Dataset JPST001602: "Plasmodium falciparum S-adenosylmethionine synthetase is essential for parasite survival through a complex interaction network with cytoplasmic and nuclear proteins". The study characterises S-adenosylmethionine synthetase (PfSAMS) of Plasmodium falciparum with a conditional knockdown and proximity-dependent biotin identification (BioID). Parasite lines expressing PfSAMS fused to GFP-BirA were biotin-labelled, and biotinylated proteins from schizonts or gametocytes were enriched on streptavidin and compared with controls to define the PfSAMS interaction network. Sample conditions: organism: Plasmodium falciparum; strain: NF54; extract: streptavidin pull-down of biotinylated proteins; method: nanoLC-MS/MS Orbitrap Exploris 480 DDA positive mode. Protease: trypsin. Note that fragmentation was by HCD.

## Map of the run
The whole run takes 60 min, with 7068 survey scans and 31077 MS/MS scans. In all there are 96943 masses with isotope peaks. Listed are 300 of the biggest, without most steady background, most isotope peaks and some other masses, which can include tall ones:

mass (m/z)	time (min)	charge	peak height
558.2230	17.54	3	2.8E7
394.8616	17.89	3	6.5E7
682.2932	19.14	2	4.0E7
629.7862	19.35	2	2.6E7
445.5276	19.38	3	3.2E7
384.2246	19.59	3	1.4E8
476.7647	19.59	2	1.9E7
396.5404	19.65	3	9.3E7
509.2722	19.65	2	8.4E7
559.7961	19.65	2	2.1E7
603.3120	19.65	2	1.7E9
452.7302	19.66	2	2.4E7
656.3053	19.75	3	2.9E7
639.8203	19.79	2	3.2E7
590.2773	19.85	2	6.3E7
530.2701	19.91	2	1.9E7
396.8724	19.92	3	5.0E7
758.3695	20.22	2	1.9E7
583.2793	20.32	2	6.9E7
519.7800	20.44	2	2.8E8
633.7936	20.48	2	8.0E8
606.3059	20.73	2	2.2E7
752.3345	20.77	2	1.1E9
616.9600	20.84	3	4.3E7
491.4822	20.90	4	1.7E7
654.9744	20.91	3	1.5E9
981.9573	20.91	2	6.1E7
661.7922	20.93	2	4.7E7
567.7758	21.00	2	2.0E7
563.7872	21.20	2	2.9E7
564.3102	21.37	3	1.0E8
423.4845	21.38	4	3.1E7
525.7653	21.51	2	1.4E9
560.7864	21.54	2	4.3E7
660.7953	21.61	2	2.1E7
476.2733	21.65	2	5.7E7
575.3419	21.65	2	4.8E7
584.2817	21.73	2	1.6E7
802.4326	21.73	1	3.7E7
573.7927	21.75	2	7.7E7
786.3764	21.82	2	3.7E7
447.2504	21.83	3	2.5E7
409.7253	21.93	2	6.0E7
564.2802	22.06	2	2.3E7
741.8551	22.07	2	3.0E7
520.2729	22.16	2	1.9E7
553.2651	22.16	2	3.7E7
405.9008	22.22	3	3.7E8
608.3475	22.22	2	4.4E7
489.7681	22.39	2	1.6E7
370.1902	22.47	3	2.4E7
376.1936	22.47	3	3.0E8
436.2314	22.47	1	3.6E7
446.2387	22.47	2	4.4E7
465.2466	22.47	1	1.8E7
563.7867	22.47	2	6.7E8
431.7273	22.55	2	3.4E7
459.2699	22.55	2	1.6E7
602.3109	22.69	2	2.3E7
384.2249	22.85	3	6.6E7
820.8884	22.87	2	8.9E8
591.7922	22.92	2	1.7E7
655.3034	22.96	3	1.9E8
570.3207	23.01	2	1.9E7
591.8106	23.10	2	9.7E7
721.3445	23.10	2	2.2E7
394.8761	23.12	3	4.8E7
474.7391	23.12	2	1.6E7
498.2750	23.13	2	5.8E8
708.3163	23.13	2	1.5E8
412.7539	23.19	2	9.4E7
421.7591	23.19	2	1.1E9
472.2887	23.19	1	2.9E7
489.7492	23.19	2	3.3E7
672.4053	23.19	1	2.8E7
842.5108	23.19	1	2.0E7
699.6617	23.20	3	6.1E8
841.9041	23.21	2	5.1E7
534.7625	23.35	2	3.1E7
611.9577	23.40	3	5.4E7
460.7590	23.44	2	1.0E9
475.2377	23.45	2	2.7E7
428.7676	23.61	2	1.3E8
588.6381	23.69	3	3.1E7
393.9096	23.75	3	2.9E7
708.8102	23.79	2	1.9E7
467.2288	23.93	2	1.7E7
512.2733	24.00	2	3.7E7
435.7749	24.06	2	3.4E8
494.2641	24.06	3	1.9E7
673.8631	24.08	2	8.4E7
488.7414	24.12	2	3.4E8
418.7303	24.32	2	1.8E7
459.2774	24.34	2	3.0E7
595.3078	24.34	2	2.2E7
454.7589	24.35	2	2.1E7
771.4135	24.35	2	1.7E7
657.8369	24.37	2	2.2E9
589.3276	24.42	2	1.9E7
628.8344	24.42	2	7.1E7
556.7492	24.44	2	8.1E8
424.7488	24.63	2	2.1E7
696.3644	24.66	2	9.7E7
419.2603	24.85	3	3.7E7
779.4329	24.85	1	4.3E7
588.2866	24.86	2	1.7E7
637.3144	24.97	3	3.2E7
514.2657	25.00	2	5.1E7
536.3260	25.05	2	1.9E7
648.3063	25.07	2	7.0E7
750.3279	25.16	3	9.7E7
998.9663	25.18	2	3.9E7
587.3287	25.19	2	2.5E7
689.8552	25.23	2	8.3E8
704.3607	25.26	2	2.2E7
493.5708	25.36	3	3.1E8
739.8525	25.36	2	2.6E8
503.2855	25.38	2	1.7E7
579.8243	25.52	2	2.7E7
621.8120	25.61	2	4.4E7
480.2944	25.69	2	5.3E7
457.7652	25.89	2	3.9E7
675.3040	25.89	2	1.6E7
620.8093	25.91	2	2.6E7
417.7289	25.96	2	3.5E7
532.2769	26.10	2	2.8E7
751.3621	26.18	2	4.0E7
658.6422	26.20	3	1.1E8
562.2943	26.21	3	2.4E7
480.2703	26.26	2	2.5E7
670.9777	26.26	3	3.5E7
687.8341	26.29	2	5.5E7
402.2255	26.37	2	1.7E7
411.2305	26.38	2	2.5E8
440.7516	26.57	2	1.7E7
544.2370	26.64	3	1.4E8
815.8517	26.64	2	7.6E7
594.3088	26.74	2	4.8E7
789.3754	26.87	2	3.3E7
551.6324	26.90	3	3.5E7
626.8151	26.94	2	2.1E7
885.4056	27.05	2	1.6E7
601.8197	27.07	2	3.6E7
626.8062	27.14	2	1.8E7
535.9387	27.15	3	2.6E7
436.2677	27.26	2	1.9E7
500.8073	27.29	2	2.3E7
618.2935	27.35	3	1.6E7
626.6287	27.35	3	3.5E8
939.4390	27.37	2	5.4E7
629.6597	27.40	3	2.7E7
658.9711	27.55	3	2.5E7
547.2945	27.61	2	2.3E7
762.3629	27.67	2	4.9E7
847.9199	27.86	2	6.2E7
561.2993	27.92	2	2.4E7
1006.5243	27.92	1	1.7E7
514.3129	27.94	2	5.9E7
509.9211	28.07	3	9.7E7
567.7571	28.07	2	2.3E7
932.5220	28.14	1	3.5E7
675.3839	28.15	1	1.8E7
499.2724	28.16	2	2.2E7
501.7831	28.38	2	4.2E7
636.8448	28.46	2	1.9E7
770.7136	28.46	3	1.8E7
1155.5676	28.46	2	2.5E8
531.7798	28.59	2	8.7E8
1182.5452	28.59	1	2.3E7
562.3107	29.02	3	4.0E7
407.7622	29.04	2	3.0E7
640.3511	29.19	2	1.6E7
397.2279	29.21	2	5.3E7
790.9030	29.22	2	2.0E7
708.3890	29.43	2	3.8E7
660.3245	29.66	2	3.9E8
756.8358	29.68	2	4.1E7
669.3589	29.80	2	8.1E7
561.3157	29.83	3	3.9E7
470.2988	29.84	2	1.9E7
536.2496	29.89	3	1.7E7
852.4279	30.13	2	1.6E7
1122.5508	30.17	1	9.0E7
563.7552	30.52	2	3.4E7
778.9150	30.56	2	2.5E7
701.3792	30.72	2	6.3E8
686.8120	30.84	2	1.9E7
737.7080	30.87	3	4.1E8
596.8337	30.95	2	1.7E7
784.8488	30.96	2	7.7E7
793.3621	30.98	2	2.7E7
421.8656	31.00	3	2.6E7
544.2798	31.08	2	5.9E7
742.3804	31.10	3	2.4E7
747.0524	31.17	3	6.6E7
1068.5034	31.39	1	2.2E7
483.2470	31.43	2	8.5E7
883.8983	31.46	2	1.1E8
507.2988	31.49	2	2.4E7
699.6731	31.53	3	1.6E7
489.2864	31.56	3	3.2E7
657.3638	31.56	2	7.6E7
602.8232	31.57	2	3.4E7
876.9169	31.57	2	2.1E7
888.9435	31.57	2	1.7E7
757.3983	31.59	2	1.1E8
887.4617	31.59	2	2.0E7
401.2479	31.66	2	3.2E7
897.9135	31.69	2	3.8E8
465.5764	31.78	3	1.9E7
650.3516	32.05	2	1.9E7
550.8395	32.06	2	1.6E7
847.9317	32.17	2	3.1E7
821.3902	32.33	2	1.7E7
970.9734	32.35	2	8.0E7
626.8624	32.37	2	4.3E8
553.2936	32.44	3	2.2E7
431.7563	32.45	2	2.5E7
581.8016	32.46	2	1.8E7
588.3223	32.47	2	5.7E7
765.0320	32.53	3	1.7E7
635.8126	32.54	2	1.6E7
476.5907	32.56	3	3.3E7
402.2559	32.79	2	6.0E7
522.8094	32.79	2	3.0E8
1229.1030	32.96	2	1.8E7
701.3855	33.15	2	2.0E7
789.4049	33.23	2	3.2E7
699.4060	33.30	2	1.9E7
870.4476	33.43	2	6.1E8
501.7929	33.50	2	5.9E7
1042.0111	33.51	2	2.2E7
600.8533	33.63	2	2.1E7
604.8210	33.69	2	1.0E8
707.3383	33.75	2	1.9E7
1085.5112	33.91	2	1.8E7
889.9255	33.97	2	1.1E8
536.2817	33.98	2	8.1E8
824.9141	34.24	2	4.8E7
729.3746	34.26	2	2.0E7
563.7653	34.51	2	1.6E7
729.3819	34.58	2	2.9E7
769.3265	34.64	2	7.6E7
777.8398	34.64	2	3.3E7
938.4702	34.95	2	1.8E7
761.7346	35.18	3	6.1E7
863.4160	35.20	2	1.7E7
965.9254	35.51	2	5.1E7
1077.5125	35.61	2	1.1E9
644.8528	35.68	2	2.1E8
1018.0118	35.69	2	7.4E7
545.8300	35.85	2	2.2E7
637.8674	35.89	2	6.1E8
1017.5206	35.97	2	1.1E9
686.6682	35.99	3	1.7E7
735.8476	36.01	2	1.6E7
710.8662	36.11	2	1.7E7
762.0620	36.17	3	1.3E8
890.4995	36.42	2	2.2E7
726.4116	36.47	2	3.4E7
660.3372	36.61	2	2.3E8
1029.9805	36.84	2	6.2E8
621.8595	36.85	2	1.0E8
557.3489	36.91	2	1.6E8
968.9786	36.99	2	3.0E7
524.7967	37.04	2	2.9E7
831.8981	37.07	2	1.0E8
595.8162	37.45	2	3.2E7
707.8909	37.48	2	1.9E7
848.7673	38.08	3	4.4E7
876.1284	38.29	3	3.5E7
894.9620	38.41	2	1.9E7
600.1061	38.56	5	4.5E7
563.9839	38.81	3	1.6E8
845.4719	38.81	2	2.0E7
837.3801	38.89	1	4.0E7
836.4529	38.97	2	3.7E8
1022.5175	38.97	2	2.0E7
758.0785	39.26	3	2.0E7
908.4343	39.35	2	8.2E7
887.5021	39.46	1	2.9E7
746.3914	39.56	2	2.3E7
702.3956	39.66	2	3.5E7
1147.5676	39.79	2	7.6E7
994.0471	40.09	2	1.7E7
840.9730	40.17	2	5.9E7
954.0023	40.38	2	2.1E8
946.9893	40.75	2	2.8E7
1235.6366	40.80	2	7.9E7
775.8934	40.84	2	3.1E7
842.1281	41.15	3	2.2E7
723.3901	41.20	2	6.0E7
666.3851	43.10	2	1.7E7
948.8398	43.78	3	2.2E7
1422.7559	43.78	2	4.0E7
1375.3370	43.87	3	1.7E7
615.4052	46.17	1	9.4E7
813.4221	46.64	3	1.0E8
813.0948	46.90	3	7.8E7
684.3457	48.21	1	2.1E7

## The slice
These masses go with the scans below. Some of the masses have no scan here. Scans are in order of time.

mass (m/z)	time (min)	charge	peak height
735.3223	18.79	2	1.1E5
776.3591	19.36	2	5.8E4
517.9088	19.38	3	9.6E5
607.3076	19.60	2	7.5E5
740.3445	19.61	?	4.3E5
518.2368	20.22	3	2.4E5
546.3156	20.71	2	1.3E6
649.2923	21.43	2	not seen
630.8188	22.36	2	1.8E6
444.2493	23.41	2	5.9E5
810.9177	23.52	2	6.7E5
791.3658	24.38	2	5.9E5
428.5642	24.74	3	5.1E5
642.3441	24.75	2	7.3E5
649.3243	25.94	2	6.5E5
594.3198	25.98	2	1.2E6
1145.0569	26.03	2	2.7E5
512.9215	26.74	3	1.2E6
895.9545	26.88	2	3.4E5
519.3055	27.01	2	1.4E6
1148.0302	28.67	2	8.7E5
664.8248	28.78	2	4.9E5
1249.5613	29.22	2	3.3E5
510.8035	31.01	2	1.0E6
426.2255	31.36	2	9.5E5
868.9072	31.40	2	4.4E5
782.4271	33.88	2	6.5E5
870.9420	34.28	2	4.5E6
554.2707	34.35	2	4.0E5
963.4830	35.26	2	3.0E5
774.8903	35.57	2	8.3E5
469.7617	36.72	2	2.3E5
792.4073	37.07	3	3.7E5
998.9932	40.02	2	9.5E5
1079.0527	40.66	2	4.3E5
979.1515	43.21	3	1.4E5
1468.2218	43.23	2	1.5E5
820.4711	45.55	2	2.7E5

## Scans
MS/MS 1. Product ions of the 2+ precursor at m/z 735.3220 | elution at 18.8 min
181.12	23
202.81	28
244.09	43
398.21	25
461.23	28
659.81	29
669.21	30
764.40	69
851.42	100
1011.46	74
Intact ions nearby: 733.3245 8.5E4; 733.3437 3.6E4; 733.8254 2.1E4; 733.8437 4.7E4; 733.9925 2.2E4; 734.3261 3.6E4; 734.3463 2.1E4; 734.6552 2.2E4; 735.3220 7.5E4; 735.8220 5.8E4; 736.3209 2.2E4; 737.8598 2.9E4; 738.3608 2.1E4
Best candidate: ENNTC(cam)SPSIYER (highly likely, 90%)
Peak assignments:
m/z 244.09: b2
m/z 764.40: y6
m/z 851.42: y7
m/z 1011.46: y8

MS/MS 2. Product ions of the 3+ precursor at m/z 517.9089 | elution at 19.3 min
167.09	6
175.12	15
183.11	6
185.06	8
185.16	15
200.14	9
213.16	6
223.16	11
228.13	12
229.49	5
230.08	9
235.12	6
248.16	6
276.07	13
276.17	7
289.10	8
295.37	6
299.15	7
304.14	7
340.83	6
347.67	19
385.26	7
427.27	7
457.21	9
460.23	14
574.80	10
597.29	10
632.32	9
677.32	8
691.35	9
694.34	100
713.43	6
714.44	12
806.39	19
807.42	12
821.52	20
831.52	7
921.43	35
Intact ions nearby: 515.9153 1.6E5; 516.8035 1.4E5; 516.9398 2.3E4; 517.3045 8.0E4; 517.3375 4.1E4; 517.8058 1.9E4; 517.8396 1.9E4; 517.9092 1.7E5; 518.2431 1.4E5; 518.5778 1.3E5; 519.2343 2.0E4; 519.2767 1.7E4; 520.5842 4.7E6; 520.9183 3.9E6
Best candidate: GAC(cam)DGGLNIPHGNNR (almost certain, 99%)
Peak assignments:
m/z 175.12: y1
m/z 200.14: internal-LN-CO
m/z 228.13: internal-LN
m/z 230.08: internal-DGG
m/z 235.12: internal-PH
m/z 276.07: internal-C(cam)D
m/z 289.10: b3
m/z 299.15: y5++
m/z 347.67: y6++
m/z 460.23: y4
m/z 574.80: y11++
m/z 597.29: y5
m/z 632.32: y12++
m/z 677.32: y6-NH3
m/z 694.34: y6
m/z 807.42: y7

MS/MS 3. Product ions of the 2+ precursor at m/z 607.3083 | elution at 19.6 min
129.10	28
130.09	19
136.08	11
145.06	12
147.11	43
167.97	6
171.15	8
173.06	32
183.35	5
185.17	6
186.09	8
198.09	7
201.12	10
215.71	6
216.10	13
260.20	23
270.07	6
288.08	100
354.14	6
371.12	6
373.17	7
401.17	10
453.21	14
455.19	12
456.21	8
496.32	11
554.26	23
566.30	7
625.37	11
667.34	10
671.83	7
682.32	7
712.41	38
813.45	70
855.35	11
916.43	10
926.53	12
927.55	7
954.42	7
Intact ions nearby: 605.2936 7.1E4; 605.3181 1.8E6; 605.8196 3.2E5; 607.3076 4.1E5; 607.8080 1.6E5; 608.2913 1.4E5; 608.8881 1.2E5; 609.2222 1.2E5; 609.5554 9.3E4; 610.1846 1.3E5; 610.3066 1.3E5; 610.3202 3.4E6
Best candidate: DGDLTSEHVIK (almost certain, 99%)
Peak assignments:
m/z 129.10: y1-H2O
m/z 130.09: y1-NH3
m/z 145.06: a2
m/z 147.11: y1
m/z 173.06: b2
m/z 260.20: y2
m/z 270.07: b3-H2O
m/z 288.08: b3
m/z 354.14: internal-SEH
m/z 373.17: a4
m/z 401.17: b4
m/z 453.21: internal-SEHV
m/z 455.19: internal-TSEH
m/z 496.32: y4
m/z 625.37: y5
m/z 712.41: y6
m/z 813.45: y7
m/z 855.35: b8
m/z 926.53: y8
m/z 954.42: b9

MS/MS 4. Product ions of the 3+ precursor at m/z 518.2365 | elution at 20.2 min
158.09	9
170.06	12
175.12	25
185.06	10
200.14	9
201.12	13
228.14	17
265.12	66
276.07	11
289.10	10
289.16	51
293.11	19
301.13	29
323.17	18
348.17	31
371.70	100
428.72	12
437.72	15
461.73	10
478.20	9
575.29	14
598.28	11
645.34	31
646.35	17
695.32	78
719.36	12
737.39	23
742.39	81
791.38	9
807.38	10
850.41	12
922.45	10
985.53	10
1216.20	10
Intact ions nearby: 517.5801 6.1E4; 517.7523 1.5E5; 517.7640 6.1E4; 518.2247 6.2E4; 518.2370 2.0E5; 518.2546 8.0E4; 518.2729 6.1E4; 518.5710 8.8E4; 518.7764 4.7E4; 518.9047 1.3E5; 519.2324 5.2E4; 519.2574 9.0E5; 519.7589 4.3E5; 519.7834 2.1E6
Relative to scan 2, this peptide measures about 0.98 Da heavier. Recurring here: that scan's b3 and y1. Shifted by that mass, divided by the ion's charge: that scan's y5 to 598.28, y6 to 695.32, y6++ to 348.17, y11++ to 575.29.
Best candidate: GAC(cam)DGGLNIPHGN(deam)NR (highly likely, 95%); GAC(cam)DGGLNIPHGNN(deam)R (less likely, 5%)
The doubt is over which residue is modified.
Peak assignments, taking the likeliest candidate:
m/z 158.09: y1-NH3
m/z 175.12: y1
m/z 228.14: internal-GGL
m/z 289.10: b3
m/z 289.16: y2
m/z 348.17: y6++
m/z 461.73: y8++
m/z 575.29: y11++
m/z 598.28: y5
m/z 695.32: y6
m/z 791.38: y7-NH3
m/z 922.45: y8

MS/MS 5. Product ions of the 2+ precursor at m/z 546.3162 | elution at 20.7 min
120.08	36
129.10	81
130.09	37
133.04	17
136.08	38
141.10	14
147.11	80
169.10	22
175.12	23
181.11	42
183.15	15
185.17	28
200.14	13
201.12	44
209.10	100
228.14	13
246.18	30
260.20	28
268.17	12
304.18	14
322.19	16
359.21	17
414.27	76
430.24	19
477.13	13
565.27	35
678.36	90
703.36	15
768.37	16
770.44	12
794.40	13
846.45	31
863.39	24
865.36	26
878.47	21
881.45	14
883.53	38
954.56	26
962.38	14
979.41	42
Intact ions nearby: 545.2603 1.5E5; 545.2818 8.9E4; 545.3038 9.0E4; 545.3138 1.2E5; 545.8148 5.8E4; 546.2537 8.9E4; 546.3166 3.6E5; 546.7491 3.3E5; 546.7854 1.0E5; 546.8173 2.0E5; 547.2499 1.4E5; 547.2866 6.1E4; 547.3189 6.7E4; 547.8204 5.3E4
Best candidate: HAIENIPAVK (almost certain, 99%)
Peak assignments:
m/z 129.10: y1-H2O
m/z 130.09: y1-NH3
m/z 141.10: internal-PA-CO
m/z 147.11: y1
m/z 169.10: internal-PA
m/z 181.11: a2
m/z 200.14: internal-NI-CO
m/z 209.10: b2
m/z 228.14: internal-NI
m/z 246.18: y2
m/z 268.17: internal-PAV
m/z 304.18: b3-H2O
m/z 322.19: b3
m/z 414.27: y4
m/z 565.27: b5
m/z 678.36: b6
m/z 770.44: y7
m/z 846.45: b8
m/z 883.53: y8
m/z 954.56: y9

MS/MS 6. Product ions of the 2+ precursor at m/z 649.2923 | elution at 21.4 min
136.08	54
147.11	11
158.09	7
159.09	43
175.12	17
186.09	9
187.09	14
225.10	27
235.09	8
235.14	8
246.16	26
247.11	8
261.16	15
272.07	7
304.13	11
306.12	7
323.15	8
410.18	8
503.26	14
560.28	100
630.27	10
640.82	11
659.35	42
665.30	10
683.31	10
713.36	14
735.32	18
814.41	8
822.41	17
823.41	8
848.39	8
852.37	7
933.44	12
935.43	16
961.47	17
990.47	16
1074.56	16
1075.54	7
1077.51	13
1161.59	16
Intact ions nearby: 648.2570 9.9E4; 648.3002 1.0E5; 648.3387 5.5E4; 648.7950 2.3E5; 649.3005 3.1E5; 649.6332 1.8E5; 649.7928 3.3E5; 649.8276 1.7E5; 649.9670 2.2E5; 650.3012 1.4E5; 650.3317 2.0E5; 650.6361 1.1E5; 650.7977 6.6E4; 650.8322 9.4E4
Best candidate: no reliable match

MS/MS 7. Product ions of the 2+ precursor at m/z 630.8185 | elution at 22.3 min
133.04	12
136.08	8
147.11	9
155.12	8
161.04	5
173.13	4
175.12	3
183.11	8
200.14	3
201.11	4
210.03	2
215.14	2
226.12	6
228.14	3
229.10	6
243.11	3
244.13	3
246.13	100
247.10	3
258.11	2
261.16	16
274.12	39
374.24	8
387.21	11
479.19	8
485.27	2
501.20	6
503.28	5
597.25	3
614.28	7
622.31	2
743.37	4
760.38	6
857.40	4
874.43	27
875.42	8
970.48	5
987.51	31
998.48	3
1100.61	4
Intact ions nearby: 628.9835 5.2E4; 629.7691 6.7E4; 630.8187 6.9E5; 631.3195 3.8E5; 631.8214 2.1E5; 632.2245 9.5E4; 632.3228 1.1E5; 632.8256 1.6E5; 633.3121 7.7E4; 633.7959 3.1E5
Best candidate: C(cam)LLNQEEINK (almost certain, 99%)
Peak assignments:
m/z 133.04: a1
m/z 147.11: y1
m/z 200.14: internal-LN-CO
m/z 228.14: internal-LN
m/z 243.11: internal-NQ
m/z 244.13: y2-NH3
m/z 246.13: a2
m/z 258.11: internal-QE
m/z 261.16: y2
m/z 274.12: b2
m/z 374.24: y3
m/z 387.21: b3
m/z 485.27: y4-H2O
m/z 501.20: internal-NQEE
m/z 503.28: y4
m/z 622.31: p-NH3++
m/z 743.37: y6-NH3
m/z 760.38: y6
m/z 857.40: y7-NH3
m/z 874.43: y7
m/z 970.48: y8-NH3
m/z 987.51: y8
m/z 1100.61: y9

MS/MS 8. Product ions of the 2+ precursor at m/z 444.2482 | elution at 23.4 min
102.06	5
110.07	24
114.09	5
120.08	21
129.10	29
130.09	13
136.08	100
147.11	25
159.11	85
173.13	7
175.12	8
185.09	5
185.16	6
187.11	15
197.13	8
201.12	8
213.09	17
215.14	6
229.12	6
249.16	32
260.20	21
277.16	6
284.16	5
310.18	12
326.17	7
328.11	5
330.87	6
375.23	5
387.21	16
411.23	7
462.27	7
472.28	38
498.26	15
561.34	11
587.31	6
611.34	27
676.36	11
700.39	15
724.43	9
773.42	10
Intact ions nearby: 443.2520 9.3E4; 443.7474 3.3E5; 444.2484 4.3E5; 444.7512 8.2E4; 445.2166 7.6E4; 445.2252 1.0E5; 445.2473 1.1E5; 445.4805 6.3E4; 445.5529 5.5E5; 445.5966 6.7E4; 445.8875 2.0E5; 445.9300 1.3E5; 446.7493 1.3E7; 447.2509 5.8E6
Best candidate: YLISTYK (almost certain, 99%)
Peak assignments:
m/z 129.10: y1-H2O
m/z 130.09: y1-NH3
m/z 136.08: imm. Y
m/z 147.11: y1
m/z 249.16: a2
m/z 277.16: b2
m/z 310.18: y2
m/z 411.23: y3
m/z 498.26: y4
m/z 611.34: y5
m/z 724.43: y6

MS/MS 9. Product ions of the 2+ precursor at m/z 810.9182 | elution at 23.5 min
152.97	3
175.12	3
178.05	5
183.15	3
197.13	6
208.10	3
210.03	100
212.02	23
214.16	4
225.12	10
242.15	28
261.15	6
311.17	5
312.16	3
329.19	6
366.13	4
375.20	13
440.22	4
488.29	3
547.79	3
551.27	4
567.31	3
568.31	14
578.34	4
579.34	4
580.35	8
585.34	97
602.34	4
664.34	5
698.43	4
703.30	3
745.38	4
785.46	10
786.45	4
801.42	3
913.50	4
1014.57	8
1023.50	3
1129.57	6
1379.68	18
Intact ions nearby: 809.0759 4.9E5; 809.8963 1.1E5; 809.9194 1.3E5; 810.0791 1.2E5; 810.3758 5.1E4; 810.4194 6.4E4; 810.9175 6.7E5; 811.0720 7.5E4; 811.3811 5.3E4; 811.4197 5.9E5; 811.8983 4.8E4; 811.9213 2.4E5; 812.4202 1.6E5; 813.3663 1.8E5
Best candidate: IQSYDTQSIPINNK (almost certain, 99%)
Peak assignments:
m/z 214.16: a2
m/z 225.12: b2-NH3
m/z 242.15: b2
m/z 261.15: y2
m/z 311.17: b3-H2O
m/z 312.16: b3-NH3
m/z 329.19: b3
m/z 366.13: internal-SYD
m/z 375.20: y3
m/z 488.29: y4
m/z 568.31: y5-NH3
m/z 585.34: y5
m/z 698.43: y6
m/z 745.38: y13-H2O++
m/z 785.46: y7
m/z 913.50: y8
m/z 1014.57: y9
m/z 1129.57: y10
m/z 1379.68: y12

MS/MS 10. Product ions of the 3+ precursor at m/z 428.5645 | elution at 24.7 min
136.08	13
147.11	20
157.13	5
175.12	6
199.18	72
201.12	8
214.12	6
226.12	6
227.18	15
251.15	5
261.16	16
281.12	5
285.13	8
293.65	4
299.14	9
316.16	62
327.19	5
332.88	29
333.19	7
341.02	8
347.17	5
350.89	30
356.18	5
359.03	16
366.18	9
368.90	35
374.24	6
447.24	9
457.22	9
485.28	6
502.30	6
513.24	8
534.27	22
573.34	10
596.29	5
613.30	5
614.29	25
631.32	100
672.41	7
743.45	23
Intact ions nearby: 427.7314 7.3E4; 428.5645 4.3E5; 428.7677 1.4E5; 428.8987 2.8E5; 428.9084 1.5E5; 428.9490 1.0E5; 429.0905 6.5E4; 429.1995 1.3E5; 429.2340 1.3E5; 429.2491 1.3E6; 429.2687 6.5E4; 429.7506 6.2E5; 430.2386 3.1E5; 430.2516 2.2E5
Best candidate: DIHFTPAQINK (almost certain, 99%)
Peak assignments:
m/z 147.11: y1
m/z 201.12: a2
m/z 261.16: y2
m/z 327.19: y6-NH3++
m/z 347.17: b6-H2O++
m/z 356.18: b6++
m/z 366.18: b3
m/z 374.24: y3
m/z 485.28: y4-NH3
m/z 502.30: y4
m/z 513.24: b4
m/z 573.34: y5
m/z 596.29: b5-H2O
m/z 614.29: b5

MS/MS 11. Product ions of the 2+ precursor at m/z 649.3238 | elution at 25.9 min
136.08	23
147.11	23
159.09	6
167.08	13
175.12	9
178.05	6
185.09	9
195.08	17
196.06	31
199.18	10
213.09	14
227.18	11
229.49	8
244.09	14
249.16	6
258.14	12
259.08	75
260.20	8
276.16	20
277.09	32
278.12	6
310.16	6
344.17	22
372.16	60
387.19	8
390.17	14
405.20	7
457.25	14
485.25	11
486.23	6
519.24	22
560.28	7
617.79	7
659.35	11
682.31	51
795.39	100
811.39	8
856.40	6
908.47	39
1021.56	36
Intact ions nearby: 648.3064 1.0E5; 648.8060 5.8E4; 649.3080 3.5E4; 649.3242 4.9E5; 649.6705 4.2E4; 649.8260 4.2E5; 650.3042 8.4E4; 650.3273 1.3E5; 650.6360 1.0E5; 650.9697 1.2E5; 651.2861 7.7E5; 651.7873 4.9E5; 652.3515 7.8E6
Best candidate: EM(ox)LILYNEEK (almost certain, 99%)
Peak assignments:
m/z 136.08: imm. Y
m/z 147.11: y1
m/z 199.18: internal-LI-CO
m/z 213.09: b2-CH4SO
m/z 227.18: internal-LI
m/z 244.09: internal-NE
m/z 258.14: y2-H2O
m/z 259.08: b2-H2O
m/z 276.16: y2
m/z 277.09: b2
m/z 372.16: b3-H2O
m/z 387.19: y3-H2O
m/z 390.17: b3
m/z 405.20: y3
m/z 485.25: b4-H2O
m/z 519.24: y4
m/z 682.31: y5
m/z 795.39: y6
m/z 908.47: y7
m/z 1021.56: y8

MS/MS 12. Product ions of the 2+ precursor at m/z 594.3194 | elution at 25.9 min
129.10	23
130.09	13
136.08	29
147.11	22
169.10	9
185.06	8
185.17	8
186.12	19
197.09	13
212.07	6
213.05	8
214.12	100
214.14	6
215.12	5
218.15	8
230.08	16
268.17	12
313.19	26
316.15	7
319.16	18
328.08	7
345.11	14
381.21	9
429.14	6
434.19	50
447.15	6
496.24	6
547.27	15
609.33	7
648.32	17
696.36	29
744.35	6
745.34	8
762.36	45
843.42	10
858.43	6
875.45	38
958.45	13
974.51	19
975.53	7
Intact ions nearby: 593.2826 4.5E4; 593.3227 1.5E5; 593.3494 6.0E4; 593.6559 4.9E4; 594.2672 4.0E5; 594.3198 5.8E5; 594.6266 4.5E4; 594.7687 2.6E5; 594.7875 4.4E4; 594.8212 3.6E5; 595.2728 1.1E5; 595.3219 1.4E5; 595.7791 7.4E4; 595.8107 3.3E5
Best candidate: VNVLNTLN(deam)GDK (almost certain, 99%)
Peak assignments:
m/z 129.10: y1-H2O
m/z 130.09: y1-NH3
m/z 147.11: y1
m/z 186.12: a2
m/z 197.09: b2-NH3
m/z 214.12: b2
m/z 313.19: b3
m/z 316.15: y6-NH3++
m/z 319.16: y3
m/z 434.19: y4
m/z 547.27: y5
m/z 648.32: y6
m/z 744.35: y7-H2O
m/z 745.34: y7-NH3
m/z 762.36: y7
m/z 858.43: y8-NH3
m/z 875.45: y8

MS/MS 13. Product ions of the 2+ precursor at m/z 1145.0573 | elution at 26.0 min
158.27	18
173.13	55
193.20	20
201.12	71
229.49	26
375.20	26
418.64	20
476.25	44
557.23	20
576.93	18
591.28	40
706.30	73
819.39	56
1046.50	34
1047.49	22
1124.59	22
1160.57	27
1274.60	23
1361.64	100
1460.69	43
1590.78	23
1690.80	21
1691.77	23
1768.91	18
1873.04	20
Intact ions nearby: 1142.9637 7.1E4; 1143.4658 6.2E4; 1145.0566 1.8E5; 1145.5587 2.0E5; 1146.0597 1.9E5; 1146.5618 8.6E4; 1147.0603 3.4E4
Best candidate: TVIGNNTEVSNNNLLDDTNNK (almost certain, 99%)
Peak assignments:
m/z 173.13: a2
m/z 201.12: b2
m/z 375.20: y3
m/z 476.25: y4
m/z 591.28: y5
m/z 706.30: y6
m/z 819.39: y7
m/z 1046.50: y9
m/z 1160.57: y10
m/z 1274.60: y11
m/z 1361.64: y12
m/z 1460.69: y13
m/z 1690.80: y15

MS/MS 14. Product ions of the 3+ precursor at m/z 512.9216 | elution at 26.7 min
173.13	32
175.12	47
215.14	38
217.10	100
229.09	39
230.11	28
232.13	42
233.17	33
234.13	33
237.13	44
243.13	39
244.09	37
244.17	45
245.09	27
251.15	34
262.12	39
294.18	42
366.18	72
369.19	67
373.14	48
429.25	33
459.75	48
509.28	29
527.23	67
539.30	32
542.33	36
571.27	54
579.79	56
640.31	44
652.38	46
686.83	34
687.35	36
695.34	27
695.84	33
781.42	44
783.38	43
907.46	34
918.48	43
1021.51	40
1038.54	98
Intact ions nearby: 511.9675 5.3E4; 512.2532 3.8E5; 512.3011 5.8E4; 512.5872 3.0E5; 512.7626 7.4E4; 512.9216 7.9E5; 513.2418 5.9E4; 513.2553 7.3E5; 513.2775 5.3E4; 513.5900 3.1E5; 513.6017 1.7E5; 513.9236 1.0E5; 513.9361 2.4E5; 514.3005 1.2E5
Best candidate: FNEEVHELGLHVN (almost certain, 99%)
Peak assignments:
m/z 232.13: y2
m/z 234.13: a2
m/z 245.09: b2-NH3
m/z 262.12: b2
m/z 366.18: internal-EVH
m/z 369.19: y3
m/z 373.14: internal-NEE
m/z 459.75: y8++
m/z 509.28: y9++
m/z 539.30: y5
m/z 652.38: y6
m/z 686.83: y12-NH3++
m/z 695.34: y12++
m/z 695.84: y12++ iso1
m/z 781.42: y7
m/z 918.48: y8

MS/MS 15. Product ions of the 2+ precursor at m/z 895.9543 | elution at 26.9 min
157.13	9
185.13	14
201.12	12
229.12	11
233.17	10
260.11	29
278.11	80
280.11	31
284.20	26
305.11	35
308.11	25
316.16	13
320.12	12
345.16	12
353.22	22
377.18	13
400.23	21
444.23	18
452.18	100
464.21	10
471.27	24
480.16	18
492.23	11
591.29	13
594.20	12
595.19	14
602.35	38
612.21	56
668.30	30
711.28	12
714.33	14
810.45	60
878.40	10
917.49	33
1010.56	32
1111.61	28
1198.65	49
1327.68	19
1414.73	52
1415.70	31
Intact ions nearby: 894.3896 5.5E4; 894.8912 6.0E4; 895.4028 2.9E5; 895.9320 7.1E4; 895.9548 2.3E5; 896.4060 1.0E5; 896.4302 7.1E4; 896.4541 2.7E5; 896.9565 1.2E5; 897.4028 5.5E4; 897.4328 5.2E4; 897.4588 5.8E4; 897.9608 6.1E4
Best candidate: YNVSESTISPIEAPQR (almost certain, 99%)
Peak assignments:
m/z 260.11: b2-H2O
m/z 278.11: b2
m/z 377.18: b3
m/z 400.23: y3
m/z 464.21: b4
m/z 471.27: y4
m/z 810.45: y7
m/z 1010.56: y9
m/z 1111.61: y10
m/z 1198.65: y11
m/z 1327.68: y12
m/z 1414.73: y13

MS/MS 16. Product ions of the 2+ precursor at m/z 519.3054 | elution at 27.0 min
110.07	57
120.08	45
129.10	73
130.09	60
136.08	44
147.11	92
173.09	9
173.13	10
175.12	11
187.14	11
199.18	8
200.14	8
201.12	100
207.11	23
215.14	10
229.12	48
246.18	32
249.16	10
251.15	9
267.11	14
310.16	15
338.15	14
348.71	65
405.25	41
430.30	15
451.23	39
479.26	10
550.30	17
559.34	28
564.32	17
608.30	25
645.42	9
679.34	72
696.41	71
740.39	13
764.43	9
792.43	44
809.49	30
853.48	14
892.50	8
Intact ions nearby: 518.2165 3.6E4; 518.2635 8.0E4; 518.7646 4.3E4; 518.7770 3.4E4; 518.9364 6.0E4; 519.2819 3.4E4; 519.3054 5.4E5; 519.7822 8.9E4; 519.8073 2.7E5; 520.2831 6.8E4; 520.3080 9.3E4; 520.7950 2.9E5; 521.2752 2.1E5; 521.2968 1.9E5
Best candidate: DLIHEAIVK (almost certain, 99%)
Peak assignments:
m/z 110.07: imm. H
m/z 129.10: y1-H2O
m/z 130.09: y1-NH3
m/z 147.11: y1
m/z 201.12: a2
m/z 229.12: b2
m/z 246.18: y2
m/z 251.15: internal-IH
m/z 267.11: internal-HE
m/z 338.15: internal-HEA
m/z 348.71: y6++
m/z 405.25: y7++
m/z 430.30: y4
m/z 451.23: internal-IHEA
m/z 479.26: b4
m/z 559.34: y5
m/z 608.30: b5
m/z 679.34: b6
m/z 696.41: y6
m/z 764.43: a7
m/z 792.43: b7
m/z 809.49: y7

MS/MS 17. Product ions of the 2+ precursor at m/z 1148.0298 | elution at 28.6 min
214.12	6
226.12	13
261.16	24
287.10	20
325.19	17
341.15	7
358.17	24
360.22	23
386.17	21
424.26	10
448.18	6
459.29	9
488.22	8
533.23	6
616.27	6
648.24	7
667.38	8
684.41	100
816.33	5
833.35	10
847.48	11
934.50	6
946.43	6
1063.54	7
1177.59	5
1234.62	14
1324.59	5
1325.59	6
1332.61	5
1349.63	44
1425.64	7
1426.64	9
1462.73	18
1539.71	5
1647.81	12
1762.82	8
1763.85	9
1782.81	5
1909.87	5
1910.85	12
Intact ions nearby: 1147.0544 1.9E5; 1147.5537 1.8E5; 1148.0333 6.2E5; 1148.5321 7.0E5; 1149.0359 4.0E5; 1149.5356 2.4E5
Best candidate: GDNVFDGQIN(deam)GNESYPQVVNK (almost certain, 99%)
Peak assignments:
m/z 214.12: internal-NV
m/z 226.12: internal-PQ
m/z 261.16: y2
m/z 287.10: b3
m/z 325.19: internal-PQV
m/z 358.17: a4
m/z 360.22: y3
m/z 386.17: b4
m/z 424.26: internal-PQVV
m/z 448.18: internal-FDGQ
m/z 459.29: y4
m/z 533.23: b5
m/z 667.38: y6-NH3
m/z 684.41: y6
m/z 816.33: b8-NH3
m/z 833.35: b8
m/z 847.48: y7
m/z 934.50: y8
m/z 946.43: b9
m/z 1063.54: y9
m/z 1177.59: y10
m/z 1234.62: y11
m/z 1332.61: y12-NH3
m/z 1349.63: y12
m/z 1462.73: y13
m/z 1647.81: y15
m/z 1762.82: y16
m/z 1909.87: y17

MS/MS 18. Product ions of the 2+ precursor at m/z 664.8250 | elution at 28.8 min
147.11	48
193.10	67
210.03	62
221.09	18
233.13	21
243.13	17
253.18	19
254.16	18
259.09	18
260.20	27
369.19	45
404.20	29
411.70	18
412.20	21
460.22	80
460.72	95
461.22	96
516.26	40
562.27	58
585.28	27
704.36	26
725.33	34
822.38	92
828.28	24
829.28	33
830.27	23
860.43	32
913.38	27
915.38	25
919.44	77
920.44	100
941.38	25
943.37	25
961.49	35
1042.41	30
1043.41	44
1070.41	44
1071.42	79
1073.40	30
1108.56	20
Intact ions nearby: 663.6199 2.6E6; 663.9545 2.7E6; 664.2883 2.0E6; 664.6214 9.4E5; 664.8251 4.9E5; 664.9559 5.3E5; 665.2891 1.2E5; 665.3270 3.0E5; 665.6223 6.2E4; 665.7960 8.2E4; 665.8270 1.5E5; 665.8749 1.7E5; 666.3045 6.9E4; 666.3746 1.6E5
Best candidate: GYFTNEVEELK (highly likely, 85%)
Peak assignments:
m/z 147.11: y1
m/z 193.10: a2
m/z 221.09: b2
m/z 260.20: y2
m/z 860.43: y7
m/z 961.49: y8
m/z 1108.56: y9

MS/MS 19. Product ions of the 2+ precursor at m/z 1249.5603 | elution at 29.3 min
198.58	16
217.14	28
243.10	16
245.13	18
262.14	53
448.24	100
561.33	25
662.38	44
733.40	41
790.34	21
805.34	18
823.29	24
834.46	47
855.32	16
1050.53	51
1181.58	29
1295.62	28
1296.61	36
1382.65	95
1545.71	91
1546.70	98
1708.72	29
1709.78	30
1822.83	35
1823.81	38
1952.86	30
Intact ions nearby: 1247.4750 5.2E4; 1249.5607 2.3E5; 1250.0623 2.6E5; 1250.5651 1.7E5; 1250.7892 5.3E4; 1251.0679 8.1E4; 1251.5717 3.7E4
Best candidate: LMSSQENYYSNMSETATLSVDK (almost certain, 99%)
Peak assignments:
m/z 217.14: a2
m/z 245.13: b2
m/z 262.14: y2
m/z 448.24: y4
m/z 561.33: y5
m/z 662.38: y6
m/z 733.40: y7
m/z 790.34: b7
m/z 834.46: y8
m/z 1050.53: y10
m/z 1181.58: y11
m/z 1295.62: y12
m/z 1382.65: y13
m/z 1545.71: y14
m/z 1546.70: y14 iso1
m/z 1822.83: y16

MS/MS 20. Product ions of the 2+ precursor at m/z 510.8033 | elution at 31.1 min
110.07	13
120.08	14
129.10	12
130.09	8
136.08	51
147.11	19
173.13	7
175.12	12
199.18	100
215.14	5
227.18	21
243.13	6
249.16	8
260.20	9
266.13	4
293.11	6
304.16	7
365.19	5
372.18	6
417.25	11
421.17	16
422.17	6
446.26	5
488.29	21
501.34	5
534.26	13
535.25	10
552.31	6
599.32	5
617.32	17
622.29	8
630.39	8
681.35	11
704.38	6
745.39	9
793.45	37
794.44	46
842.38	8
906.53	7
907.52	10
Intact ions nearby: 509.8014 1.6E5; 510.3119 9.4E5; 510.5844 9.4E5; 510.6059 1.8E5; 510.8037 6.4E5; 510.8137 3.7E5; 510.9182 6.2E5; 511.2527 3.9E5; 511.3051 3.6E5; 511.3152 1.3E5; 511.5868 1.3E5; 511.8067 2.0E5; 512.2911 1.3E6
Best candidate: IIIEEYIK (almost certain, 99%)
Peak assignments:
m/z 129.10: y1-H2O
m/z 130.09: y1-NH3
m/z 136.08: imm. Y
m/z 147.11: y1
m/z 199.18: a2
m/z 215.14: internal-IE-CO
m/z 227.18: b2
m/z 243.13: internal-IE
m/z 260.20: y2
m/z 293.11: internal-EY
m/z 372.18: internal-IEE
m/z 552.31: y4
m/z 681.35: y5
m/z 794.44: y6
m/z 907.52: y7
Apparently also in the isolation window: LIYEQLIK, charge 2, m/z 510.31; its peaks: y4 501.34, y5 630.39, y6 793.45, y7 906.53

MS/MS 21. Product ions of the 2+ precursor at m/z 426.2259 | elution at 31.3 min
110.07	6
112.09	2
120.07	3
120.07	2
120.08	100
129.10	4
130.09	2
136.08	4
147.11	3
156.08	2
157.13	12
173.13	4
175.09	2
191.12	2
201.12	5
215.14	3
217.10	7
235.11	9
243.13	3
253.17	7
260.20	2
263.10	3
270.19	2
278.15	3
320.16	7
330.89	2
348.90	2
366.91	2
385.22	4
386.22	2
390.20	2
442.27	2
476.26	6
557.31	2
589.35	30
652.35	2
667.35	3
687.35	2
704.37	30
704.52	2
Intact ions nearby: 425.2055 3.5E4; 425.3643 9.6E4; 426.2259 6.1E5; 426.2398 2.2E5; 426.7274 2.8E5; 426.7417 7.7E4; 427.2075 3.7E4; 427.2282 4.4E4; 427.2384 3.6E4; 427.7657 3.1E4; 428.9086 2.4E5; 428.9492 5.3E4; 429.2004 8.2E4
Best candidate: unassigned

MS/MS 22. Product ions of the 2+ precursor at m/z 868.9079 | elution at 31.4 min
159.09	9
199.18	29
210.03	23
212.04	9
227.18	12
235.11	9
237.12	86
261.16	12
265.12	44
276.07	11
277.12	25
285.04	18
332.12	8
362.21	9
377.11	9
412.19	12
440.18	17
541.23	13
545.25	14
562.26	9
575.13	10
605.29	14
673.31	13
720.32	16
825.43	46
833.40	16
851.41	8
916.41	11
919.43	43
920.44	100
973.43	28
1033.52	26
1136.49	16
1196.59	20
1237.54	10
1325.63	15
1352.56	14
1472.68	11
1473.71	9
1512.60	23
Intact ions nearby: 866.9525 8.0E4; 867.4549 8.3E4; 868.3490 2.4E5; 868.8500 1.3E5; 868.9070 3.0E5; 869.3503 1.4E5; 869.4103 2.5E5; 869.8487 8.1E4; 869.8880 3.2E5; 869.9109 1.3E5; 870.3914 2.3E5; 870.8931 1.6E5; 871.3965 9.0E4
Best candidate: TYFEYISIDNETNK (almost certain, 99%)
Peak assignments:
m/z 237.12: a2
m/z 261.16: y2
m/z 265.12: b2
m/z 277.12: internal-FE
m/z 362.21: y3
m/z 412.19: b3
m/z 440.18: internal-YFE
m/z 541.23: b4
m/z 605.29: y5
m/z 720.32: y6
m/z 833.40: y7
m/z 920.44: y8
m/z 1033.52: y9
m/z 1196.59: y10
m/z 1325.63: y11
m/z 1472.68: y12

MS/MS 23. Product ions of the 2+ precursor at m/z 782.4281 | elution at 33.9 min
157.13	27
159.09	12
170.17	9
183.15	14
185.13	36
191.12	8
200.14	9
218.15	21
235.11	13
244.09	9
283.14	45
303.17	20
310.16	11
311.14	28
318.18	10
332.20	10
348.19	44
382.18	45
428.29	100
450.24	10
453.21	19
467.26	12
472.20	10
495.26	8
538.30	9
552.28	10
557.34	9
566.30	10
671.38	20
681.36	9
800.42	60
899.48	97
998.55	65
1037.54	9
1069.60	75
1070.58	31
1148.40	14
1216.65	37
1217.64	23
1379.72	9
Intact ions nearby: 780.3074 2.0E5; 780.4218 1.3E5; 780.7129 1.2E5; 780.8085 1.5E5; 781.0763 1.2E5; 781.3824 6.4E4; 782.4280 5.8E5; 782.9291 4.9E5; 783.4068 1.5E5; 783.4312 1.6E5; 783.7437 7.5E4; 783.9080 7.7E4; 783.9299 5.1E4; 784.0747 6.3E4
Best candidate: LAYFAVVENEPIAK (almost certain, 99%)
Peak assignments:
m/z 157.13: a2
m/z 185.13: b2
m/z 200.14: y2-H2O
m/z 218.15: y2
m/z 235.11: internal-AY
m/z 244.09: internal-EN
m/z 283.14: internal-YF-CO
m/z 311.14: internal-YF
m/z 318.18: internal-FAV
m/z 348.19: b3
m/z 382.18: internal-AYF
m/z 428.29: y4
m/z 450.24: y8++
m/z 453.21: internal-AYFA
m/z 467.26: a4
m/z 472.20: internal-VENE
m/z 495.26: b4
m/z 538.30: a5
m/z 557.34: y5
m/z 566.30: b5
m/z 671.38: y6
m/z 681.36: y12-H2O++
m/z 800.42: y7
m/z 899.48: y8
m/z 998.55: y9
m/z 1069.60: y10
m/z 1216.65: y11
m/z 1379.72: y12

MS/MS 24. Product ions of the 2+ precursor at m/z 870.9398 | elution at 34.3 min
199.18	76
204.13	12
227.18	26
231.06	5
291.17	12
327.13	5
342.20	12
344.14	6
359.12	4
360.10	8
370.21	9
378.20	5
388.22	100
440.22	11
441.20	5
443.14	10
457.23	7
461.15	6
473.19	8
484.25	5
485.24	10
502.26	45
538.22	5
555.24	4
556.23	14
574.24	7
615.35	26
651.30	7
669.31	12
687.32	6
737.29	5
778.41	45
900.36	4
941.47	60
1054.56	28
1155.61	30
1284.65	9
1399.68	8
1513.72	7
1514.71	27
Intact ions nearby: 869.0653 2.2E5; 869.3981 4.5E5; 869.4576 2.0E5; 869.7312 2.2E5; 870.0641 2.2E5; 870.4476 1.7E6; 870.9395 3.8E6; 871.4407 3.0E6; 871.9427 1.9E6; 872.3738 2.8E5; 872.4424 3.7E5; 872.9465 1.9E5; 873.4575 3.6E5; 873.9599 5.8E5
Best candidate: LLDN(deam)ETLYYLNPSGK (almost certain, 99%)
Peak assignments:
m/z 199.18: a2
m/z 204.13: y2
m/z 227.18: b2
m/z 231.06: internal-DN(deam)
m/z 291.17: y3
m/z 327.13: internal-YY
m/z 342.20: b3
m/z 344.14: internal-LDN(deam)
m/z 360.10: internal-DN(deam)E
m/z 370.21: y4-H2O
m/z 378.20: internal-TLY
m/z 388.22: y4
m/z 440.22: internal-LYY
m/z 457.23: b4
m/z 461.15: internal-DN(deam)ET
m/z 473.19: internal-LDN(deam)E
m/z 484.25: y5-H2O
m/z 485.24: y5-NH3
m/z 502.26: y5
m/z 615.35: y6
m/z 669.31: b6-H2O
m/z 687.32: b6
m/z 778.41: y7
m/z 941.47: y8
m/z 1054.56: y9
m/z 1155.61: y10
m/z 1284.65: y11
m/z 1399.68: y12
m/z 1514.71: y13

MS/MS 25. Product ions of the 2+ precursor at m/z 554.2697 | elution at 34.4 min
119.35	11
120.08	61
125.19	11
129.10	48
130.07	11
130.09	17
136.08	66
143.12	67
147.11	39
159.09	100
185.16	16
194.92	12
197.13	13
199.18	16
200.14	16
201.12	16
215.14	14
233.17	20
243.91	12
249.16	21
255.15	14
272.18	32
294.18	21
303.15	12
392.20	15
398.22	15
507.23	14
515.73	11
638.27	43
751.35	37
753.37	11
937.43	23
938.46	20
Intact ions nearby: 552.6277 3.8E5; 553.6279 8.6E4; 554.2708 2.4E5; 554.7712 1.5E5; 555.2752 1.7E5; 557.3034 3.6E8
Best candidate: GIWIMDNMK (almost certain, 99%)
Peak assignments:
m/z 129.10: y1-H2O
m/z 130.09: y1-NH3
m/z 143.12: a2
m/z 147.11: y1
m/z 159.09: imm. W
m/z 392.20: y3
m/z 507.23: y4
m/z 638.27: y5
m/z 751.35: y6
m/z 937.43: y7

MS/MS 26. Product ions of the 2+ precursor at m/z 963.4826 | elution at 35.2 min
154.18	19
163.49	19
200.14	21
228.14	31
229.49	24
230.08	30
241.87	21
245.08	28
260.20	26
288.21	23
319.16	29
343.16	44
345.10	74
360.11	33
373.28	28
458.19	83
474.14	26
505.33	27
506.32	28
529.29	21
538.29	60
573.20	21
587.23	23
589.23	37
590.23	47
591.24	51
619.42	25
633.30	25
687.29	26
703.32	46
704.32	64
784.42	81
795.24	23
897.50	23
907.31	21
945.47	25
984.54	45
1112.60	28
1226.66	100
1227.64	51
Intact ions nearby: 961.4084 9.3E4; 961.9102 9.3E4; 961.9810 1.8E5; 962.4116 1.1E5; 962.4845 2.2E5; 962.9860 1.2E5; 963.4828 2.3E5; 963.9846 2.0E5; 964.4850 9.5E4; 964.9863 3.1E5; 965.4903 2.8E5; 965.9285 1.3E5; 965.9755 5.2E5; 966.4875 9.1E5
Best candidate: LNDEDINQSIFVEYVK (almost certain, 99%)
Peak assignments:
m/z 200.14: a2
m/z 228.14: b2
m/z 343.16: b3
m/z 360.11: internal-DED
m/z 474.14: internal-NDED
m/z 538.29: y4
m/z 587.23: b5
m/z 784.42: y6
m/z 897.50: y7
m/z 984.54: y8
m/z 1112.60: y9
m/z 1226.66: y10

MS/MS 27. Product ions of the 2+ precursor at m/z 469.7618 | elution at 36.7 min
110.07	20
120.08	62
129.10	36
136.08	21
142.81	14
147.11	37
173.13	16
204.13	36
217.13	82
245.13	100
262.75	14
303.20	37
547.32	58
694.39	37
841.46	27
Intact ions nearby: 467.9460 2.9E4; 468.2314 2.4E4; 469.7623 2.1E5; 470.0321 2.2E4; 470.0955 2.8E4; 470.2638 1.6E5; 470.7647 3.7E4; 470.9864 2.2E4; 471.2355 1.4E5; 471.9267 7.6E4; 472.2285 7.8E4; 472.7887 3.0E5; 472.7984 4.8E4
Best candidate: PFFPFVGK (almost certain, 99%)
Peak assignments:
m/z 120.08: imm. F
m/z 129.10: y1-H2O
m/z 147.11: y1
m/z 204.13: y2
m/z 217.13: a2
m/z 245.13: b2
m/z 303.20: y3
m/z 547.32: y5
m/z 694.39: y6
m/z 841.46: y7

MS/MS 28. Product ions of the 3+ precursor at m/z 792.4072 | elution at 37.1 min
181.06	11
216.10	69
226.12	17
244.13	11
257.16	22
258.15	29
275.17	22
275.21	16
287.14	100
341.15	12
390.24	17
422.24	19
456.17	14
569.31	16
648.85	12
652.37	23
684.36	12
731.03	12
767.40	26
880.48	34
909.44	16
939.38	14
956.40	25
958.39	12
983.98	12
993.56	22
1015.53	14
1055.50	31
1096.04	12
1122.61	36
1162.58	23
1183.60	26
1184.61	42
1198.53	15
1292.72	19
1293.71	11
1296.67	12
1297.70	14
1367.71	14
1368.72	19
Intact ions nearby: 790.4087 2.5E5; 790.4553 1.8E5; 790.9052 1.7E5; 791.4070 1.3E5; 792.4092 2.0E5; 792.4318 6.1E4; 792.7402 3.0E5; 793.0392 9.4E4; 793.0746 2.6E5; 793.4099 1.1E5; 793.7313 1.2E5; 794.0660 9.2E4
Best candidate: AIPQDDLSNEGIEIIDYVDKK (highly likely, 90%)
Peak assignments:
m/z 275.21: y2
m/z 341.15: internal-PQD
m/z 390.24: y3
m/z 456.17: internal-PQDD
m/z 652.37: y5
m/z 731.03: y19+++
m/z 767.40: y6
m/z 880.48: y7
m/z 993.56: y8
m/z 1096.04: y19++
m/z 1122.61: y9
m/z 1292.72: y11

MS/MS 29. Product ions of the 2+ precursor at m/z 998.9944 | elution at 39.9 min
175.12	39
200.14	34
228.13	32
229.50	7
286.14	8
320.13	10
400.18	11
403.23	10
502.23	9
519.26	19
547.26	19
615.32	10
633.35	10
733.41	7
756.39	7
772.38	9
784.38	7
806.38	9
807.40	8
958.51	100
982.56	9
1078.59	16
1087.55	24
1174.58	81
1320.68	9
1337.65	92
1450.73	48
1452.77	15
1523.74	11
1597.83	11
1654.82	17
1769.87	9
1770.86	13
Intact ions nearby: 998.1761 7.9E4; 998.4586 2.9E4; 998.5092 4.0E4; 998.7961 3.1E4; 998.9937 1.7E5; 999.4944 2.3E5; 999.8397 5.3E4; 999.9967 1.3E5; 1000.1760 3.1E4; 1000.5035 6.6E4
Best candidate: NLDGFLYSEPEVMVIDR (almost certain, 99%)
Peak assignments:
m/z 175.12: y1
m/z 200.14: a2
m/z 228.13: b2
m/z 286.14: internal-LDG
m/z 320.13: internal-DGF
m/z 400.18: b4
m/z 403.23: y3
m/z 519.26: a5
m/z 547.26: b5
m/z 615.32: y5-H2O
m/z 633.35: y5
m/z 806.38: b7-NH3
m/z 958.51: y8
m/z 1087.55: y9
m/z 1174.58: y10
m/z 1337.65: y11
m/z 1450.73: y12
m/z 1597.83: y13
m/z 1654.82: y14
m/z 1769.87: y15

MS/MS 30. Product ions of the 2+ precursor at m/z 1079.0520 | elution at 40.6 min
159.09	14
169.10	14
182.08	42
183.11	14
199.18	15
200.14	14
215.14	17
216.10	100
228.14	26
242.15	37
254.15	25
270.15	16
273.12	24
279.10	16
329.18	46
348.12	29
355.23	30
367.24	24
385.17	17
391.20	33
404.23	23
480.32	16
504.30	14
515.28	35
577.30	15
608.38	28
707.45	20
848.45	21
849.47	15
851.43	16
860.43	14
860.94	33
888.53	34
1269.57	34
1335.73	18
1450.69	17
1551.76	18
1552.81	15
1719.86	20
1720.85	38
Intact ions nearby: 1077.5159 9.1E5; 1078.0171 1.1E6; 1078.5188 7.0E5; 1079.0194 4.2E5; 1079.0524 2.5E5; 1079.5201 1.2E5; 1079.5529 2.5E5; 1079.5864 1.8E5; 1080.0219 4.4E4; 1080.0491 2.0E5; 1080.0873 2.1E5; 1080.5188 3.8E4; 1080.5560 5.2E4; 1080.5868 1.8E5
Best candidate: SQIFTTYADNQPGVLIQVY (more likely than not, 70%)
Peak assignments:
m/z 182.08: y1
m/z 216.10: b2
m/z 254.15: internal-PGV
m/z 329.18: b3
m/z 355.23: internal-LIQ
m/z 367.24: internal-PGVL
m/z 391.20: y3-H2O
m/z 480.32: internal-PGVLI
m/z 577.30: b5
m/z 608.38: internal-PGVLIQ
m/z 888.53: y8
m/z 1269.57: b11

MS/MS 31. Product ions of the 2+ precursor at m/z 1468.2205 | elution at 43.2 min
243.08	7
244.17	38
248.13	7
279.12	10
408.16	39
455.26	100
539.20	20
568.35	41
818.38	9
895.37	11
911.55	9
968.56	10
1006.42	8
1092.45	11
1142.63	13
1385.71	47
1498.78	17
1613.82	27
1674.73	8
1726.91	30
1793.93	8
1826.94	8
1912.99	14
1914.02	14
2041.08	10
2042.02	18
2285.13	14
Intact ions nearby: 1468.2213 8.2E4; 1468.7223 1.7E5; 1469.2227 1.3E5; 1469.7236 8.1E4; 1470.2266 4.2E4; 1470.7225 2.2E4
Best candidate: MFEMINEGASVIDIGGESSGPFVIPNPK (almost certain, 99%)
Peak assignments:
m/z 244.17: y2
m/z 279.12: b2
m/z 408.16: b3
m/z 455.26: y4
m/z 539.20: b4
m/z 568.35: y5
m/z 895.37: b7
m/z 911.55: y8
m/z 968.56: y9
m/z 1006.42: b9-NH3
m/z 1092.45: b10-H2O
m/z 1142.63: y11
m/z 1385.71: y14
m/z 1498.78: y15
m/z 1613.82: y16
m/z 1726.91: y17
m/z 1912.99: y19
m/z 2041.08: y21

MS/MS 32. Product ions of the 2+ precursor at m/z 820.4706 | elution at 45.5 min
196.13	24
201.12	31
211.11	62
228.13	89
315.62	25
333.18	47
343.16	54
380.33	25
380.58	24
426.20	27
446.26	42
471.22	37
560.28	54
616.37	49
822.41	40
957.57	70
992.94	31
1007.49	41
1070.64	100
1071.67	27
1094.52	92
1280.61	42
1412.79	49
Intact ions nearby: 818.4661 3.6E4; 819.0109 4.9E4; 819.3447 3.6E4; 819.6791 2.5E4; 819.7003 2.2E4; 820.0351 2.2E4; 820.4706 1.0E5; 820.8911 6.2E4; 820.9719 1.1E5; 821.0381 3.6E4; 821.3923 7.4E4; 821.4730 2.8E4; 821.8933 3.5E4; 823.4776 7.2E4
Best candidate: VQENVIDLIGIIADK (almost certain, 99%)
Peak assignments:
m/z 211.11: b2-NH3
m/z 228.13: b2
m/z 333.18: y3
m/z 343.16: internal-ENV
m/z 446.26: y4
m/z 471.22: b4
m/z 616.37: y6
m/z 957.57: y9
m/z 1070.64: y10
m/z 1412.79: y13

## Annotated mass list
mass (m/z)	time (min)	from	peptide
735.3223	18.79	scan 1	ENNTC(cam)SPSIYER
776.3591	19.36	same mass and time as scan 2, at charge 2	GAC(cam)DGGLNIPHGNNR
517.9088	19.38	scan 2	GAC(cam)DGGLNIPHGNNR
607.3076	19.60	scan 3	DGDLTSEHVIK
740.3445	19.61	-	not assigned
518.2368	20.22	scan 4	GAC(cam)DGGLNIPHGN(deam)NR (site uncertain)
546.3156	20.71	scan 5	HAIENIPAVK
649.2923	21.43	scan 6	not assigned
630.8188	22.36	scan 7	C(cam)LLNQEEINK
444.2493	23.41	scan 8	YLISTYK
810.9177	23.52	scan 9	IQSYDTQSIPINNK
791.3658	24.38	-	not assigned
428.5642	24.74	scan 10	DIHFTPAQINK
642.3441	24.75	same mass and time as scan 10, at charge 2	DIHFTPAQINK
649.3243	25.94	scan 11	EM(ox)LILYNEEK
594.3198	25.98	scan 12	VNVLNTLN(deam)GDK
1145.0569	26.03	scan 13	TVIGNNTEVSNNNLLDDTNNK
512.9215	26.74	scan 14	FNEEVHELGLHVN
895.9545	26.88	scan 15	YNVSESTISPIEAPQR
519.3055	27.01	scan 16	DLIHEAIVK
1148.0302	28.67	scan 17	GDNVFDGQIN(deam)GNESYPQVVNK
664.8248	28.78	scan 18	GYFTNEVEELK
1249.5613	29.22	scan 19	LMSSQENYYSNMSETATLSVDK
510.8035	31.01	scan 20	IIIEEYIK
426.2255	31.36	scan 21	not assigned
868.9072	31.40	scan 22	TYFEYISIDNETNK
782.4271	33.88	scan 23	LAYFAVVENEPIAK
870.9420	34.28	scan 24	LLDN(deam)ETLYYLNPSGK
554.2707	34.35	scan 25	GIWIMDNMK
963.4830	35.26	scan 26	LNDEDINQSIFVEYVK
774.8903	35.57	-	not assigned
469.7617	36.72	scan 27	PFFPFVGK
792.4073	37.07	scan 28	AIPQDDLSNEGIEIIDYVDKK
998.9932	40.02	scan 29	NLDGFLYSEPEVMVIDR
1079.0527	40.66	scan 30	SQIFTTYADNQPGVLIQVY (uncertain)
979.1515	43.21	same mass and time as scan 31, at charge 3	MFEMINEGASVIDIGGESSGPFVIPNPK
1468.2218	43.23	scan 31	MFEMINEGASVIDIGGESSGPFVIPNPK
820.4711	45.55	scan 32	VQENVIDLIGIIADK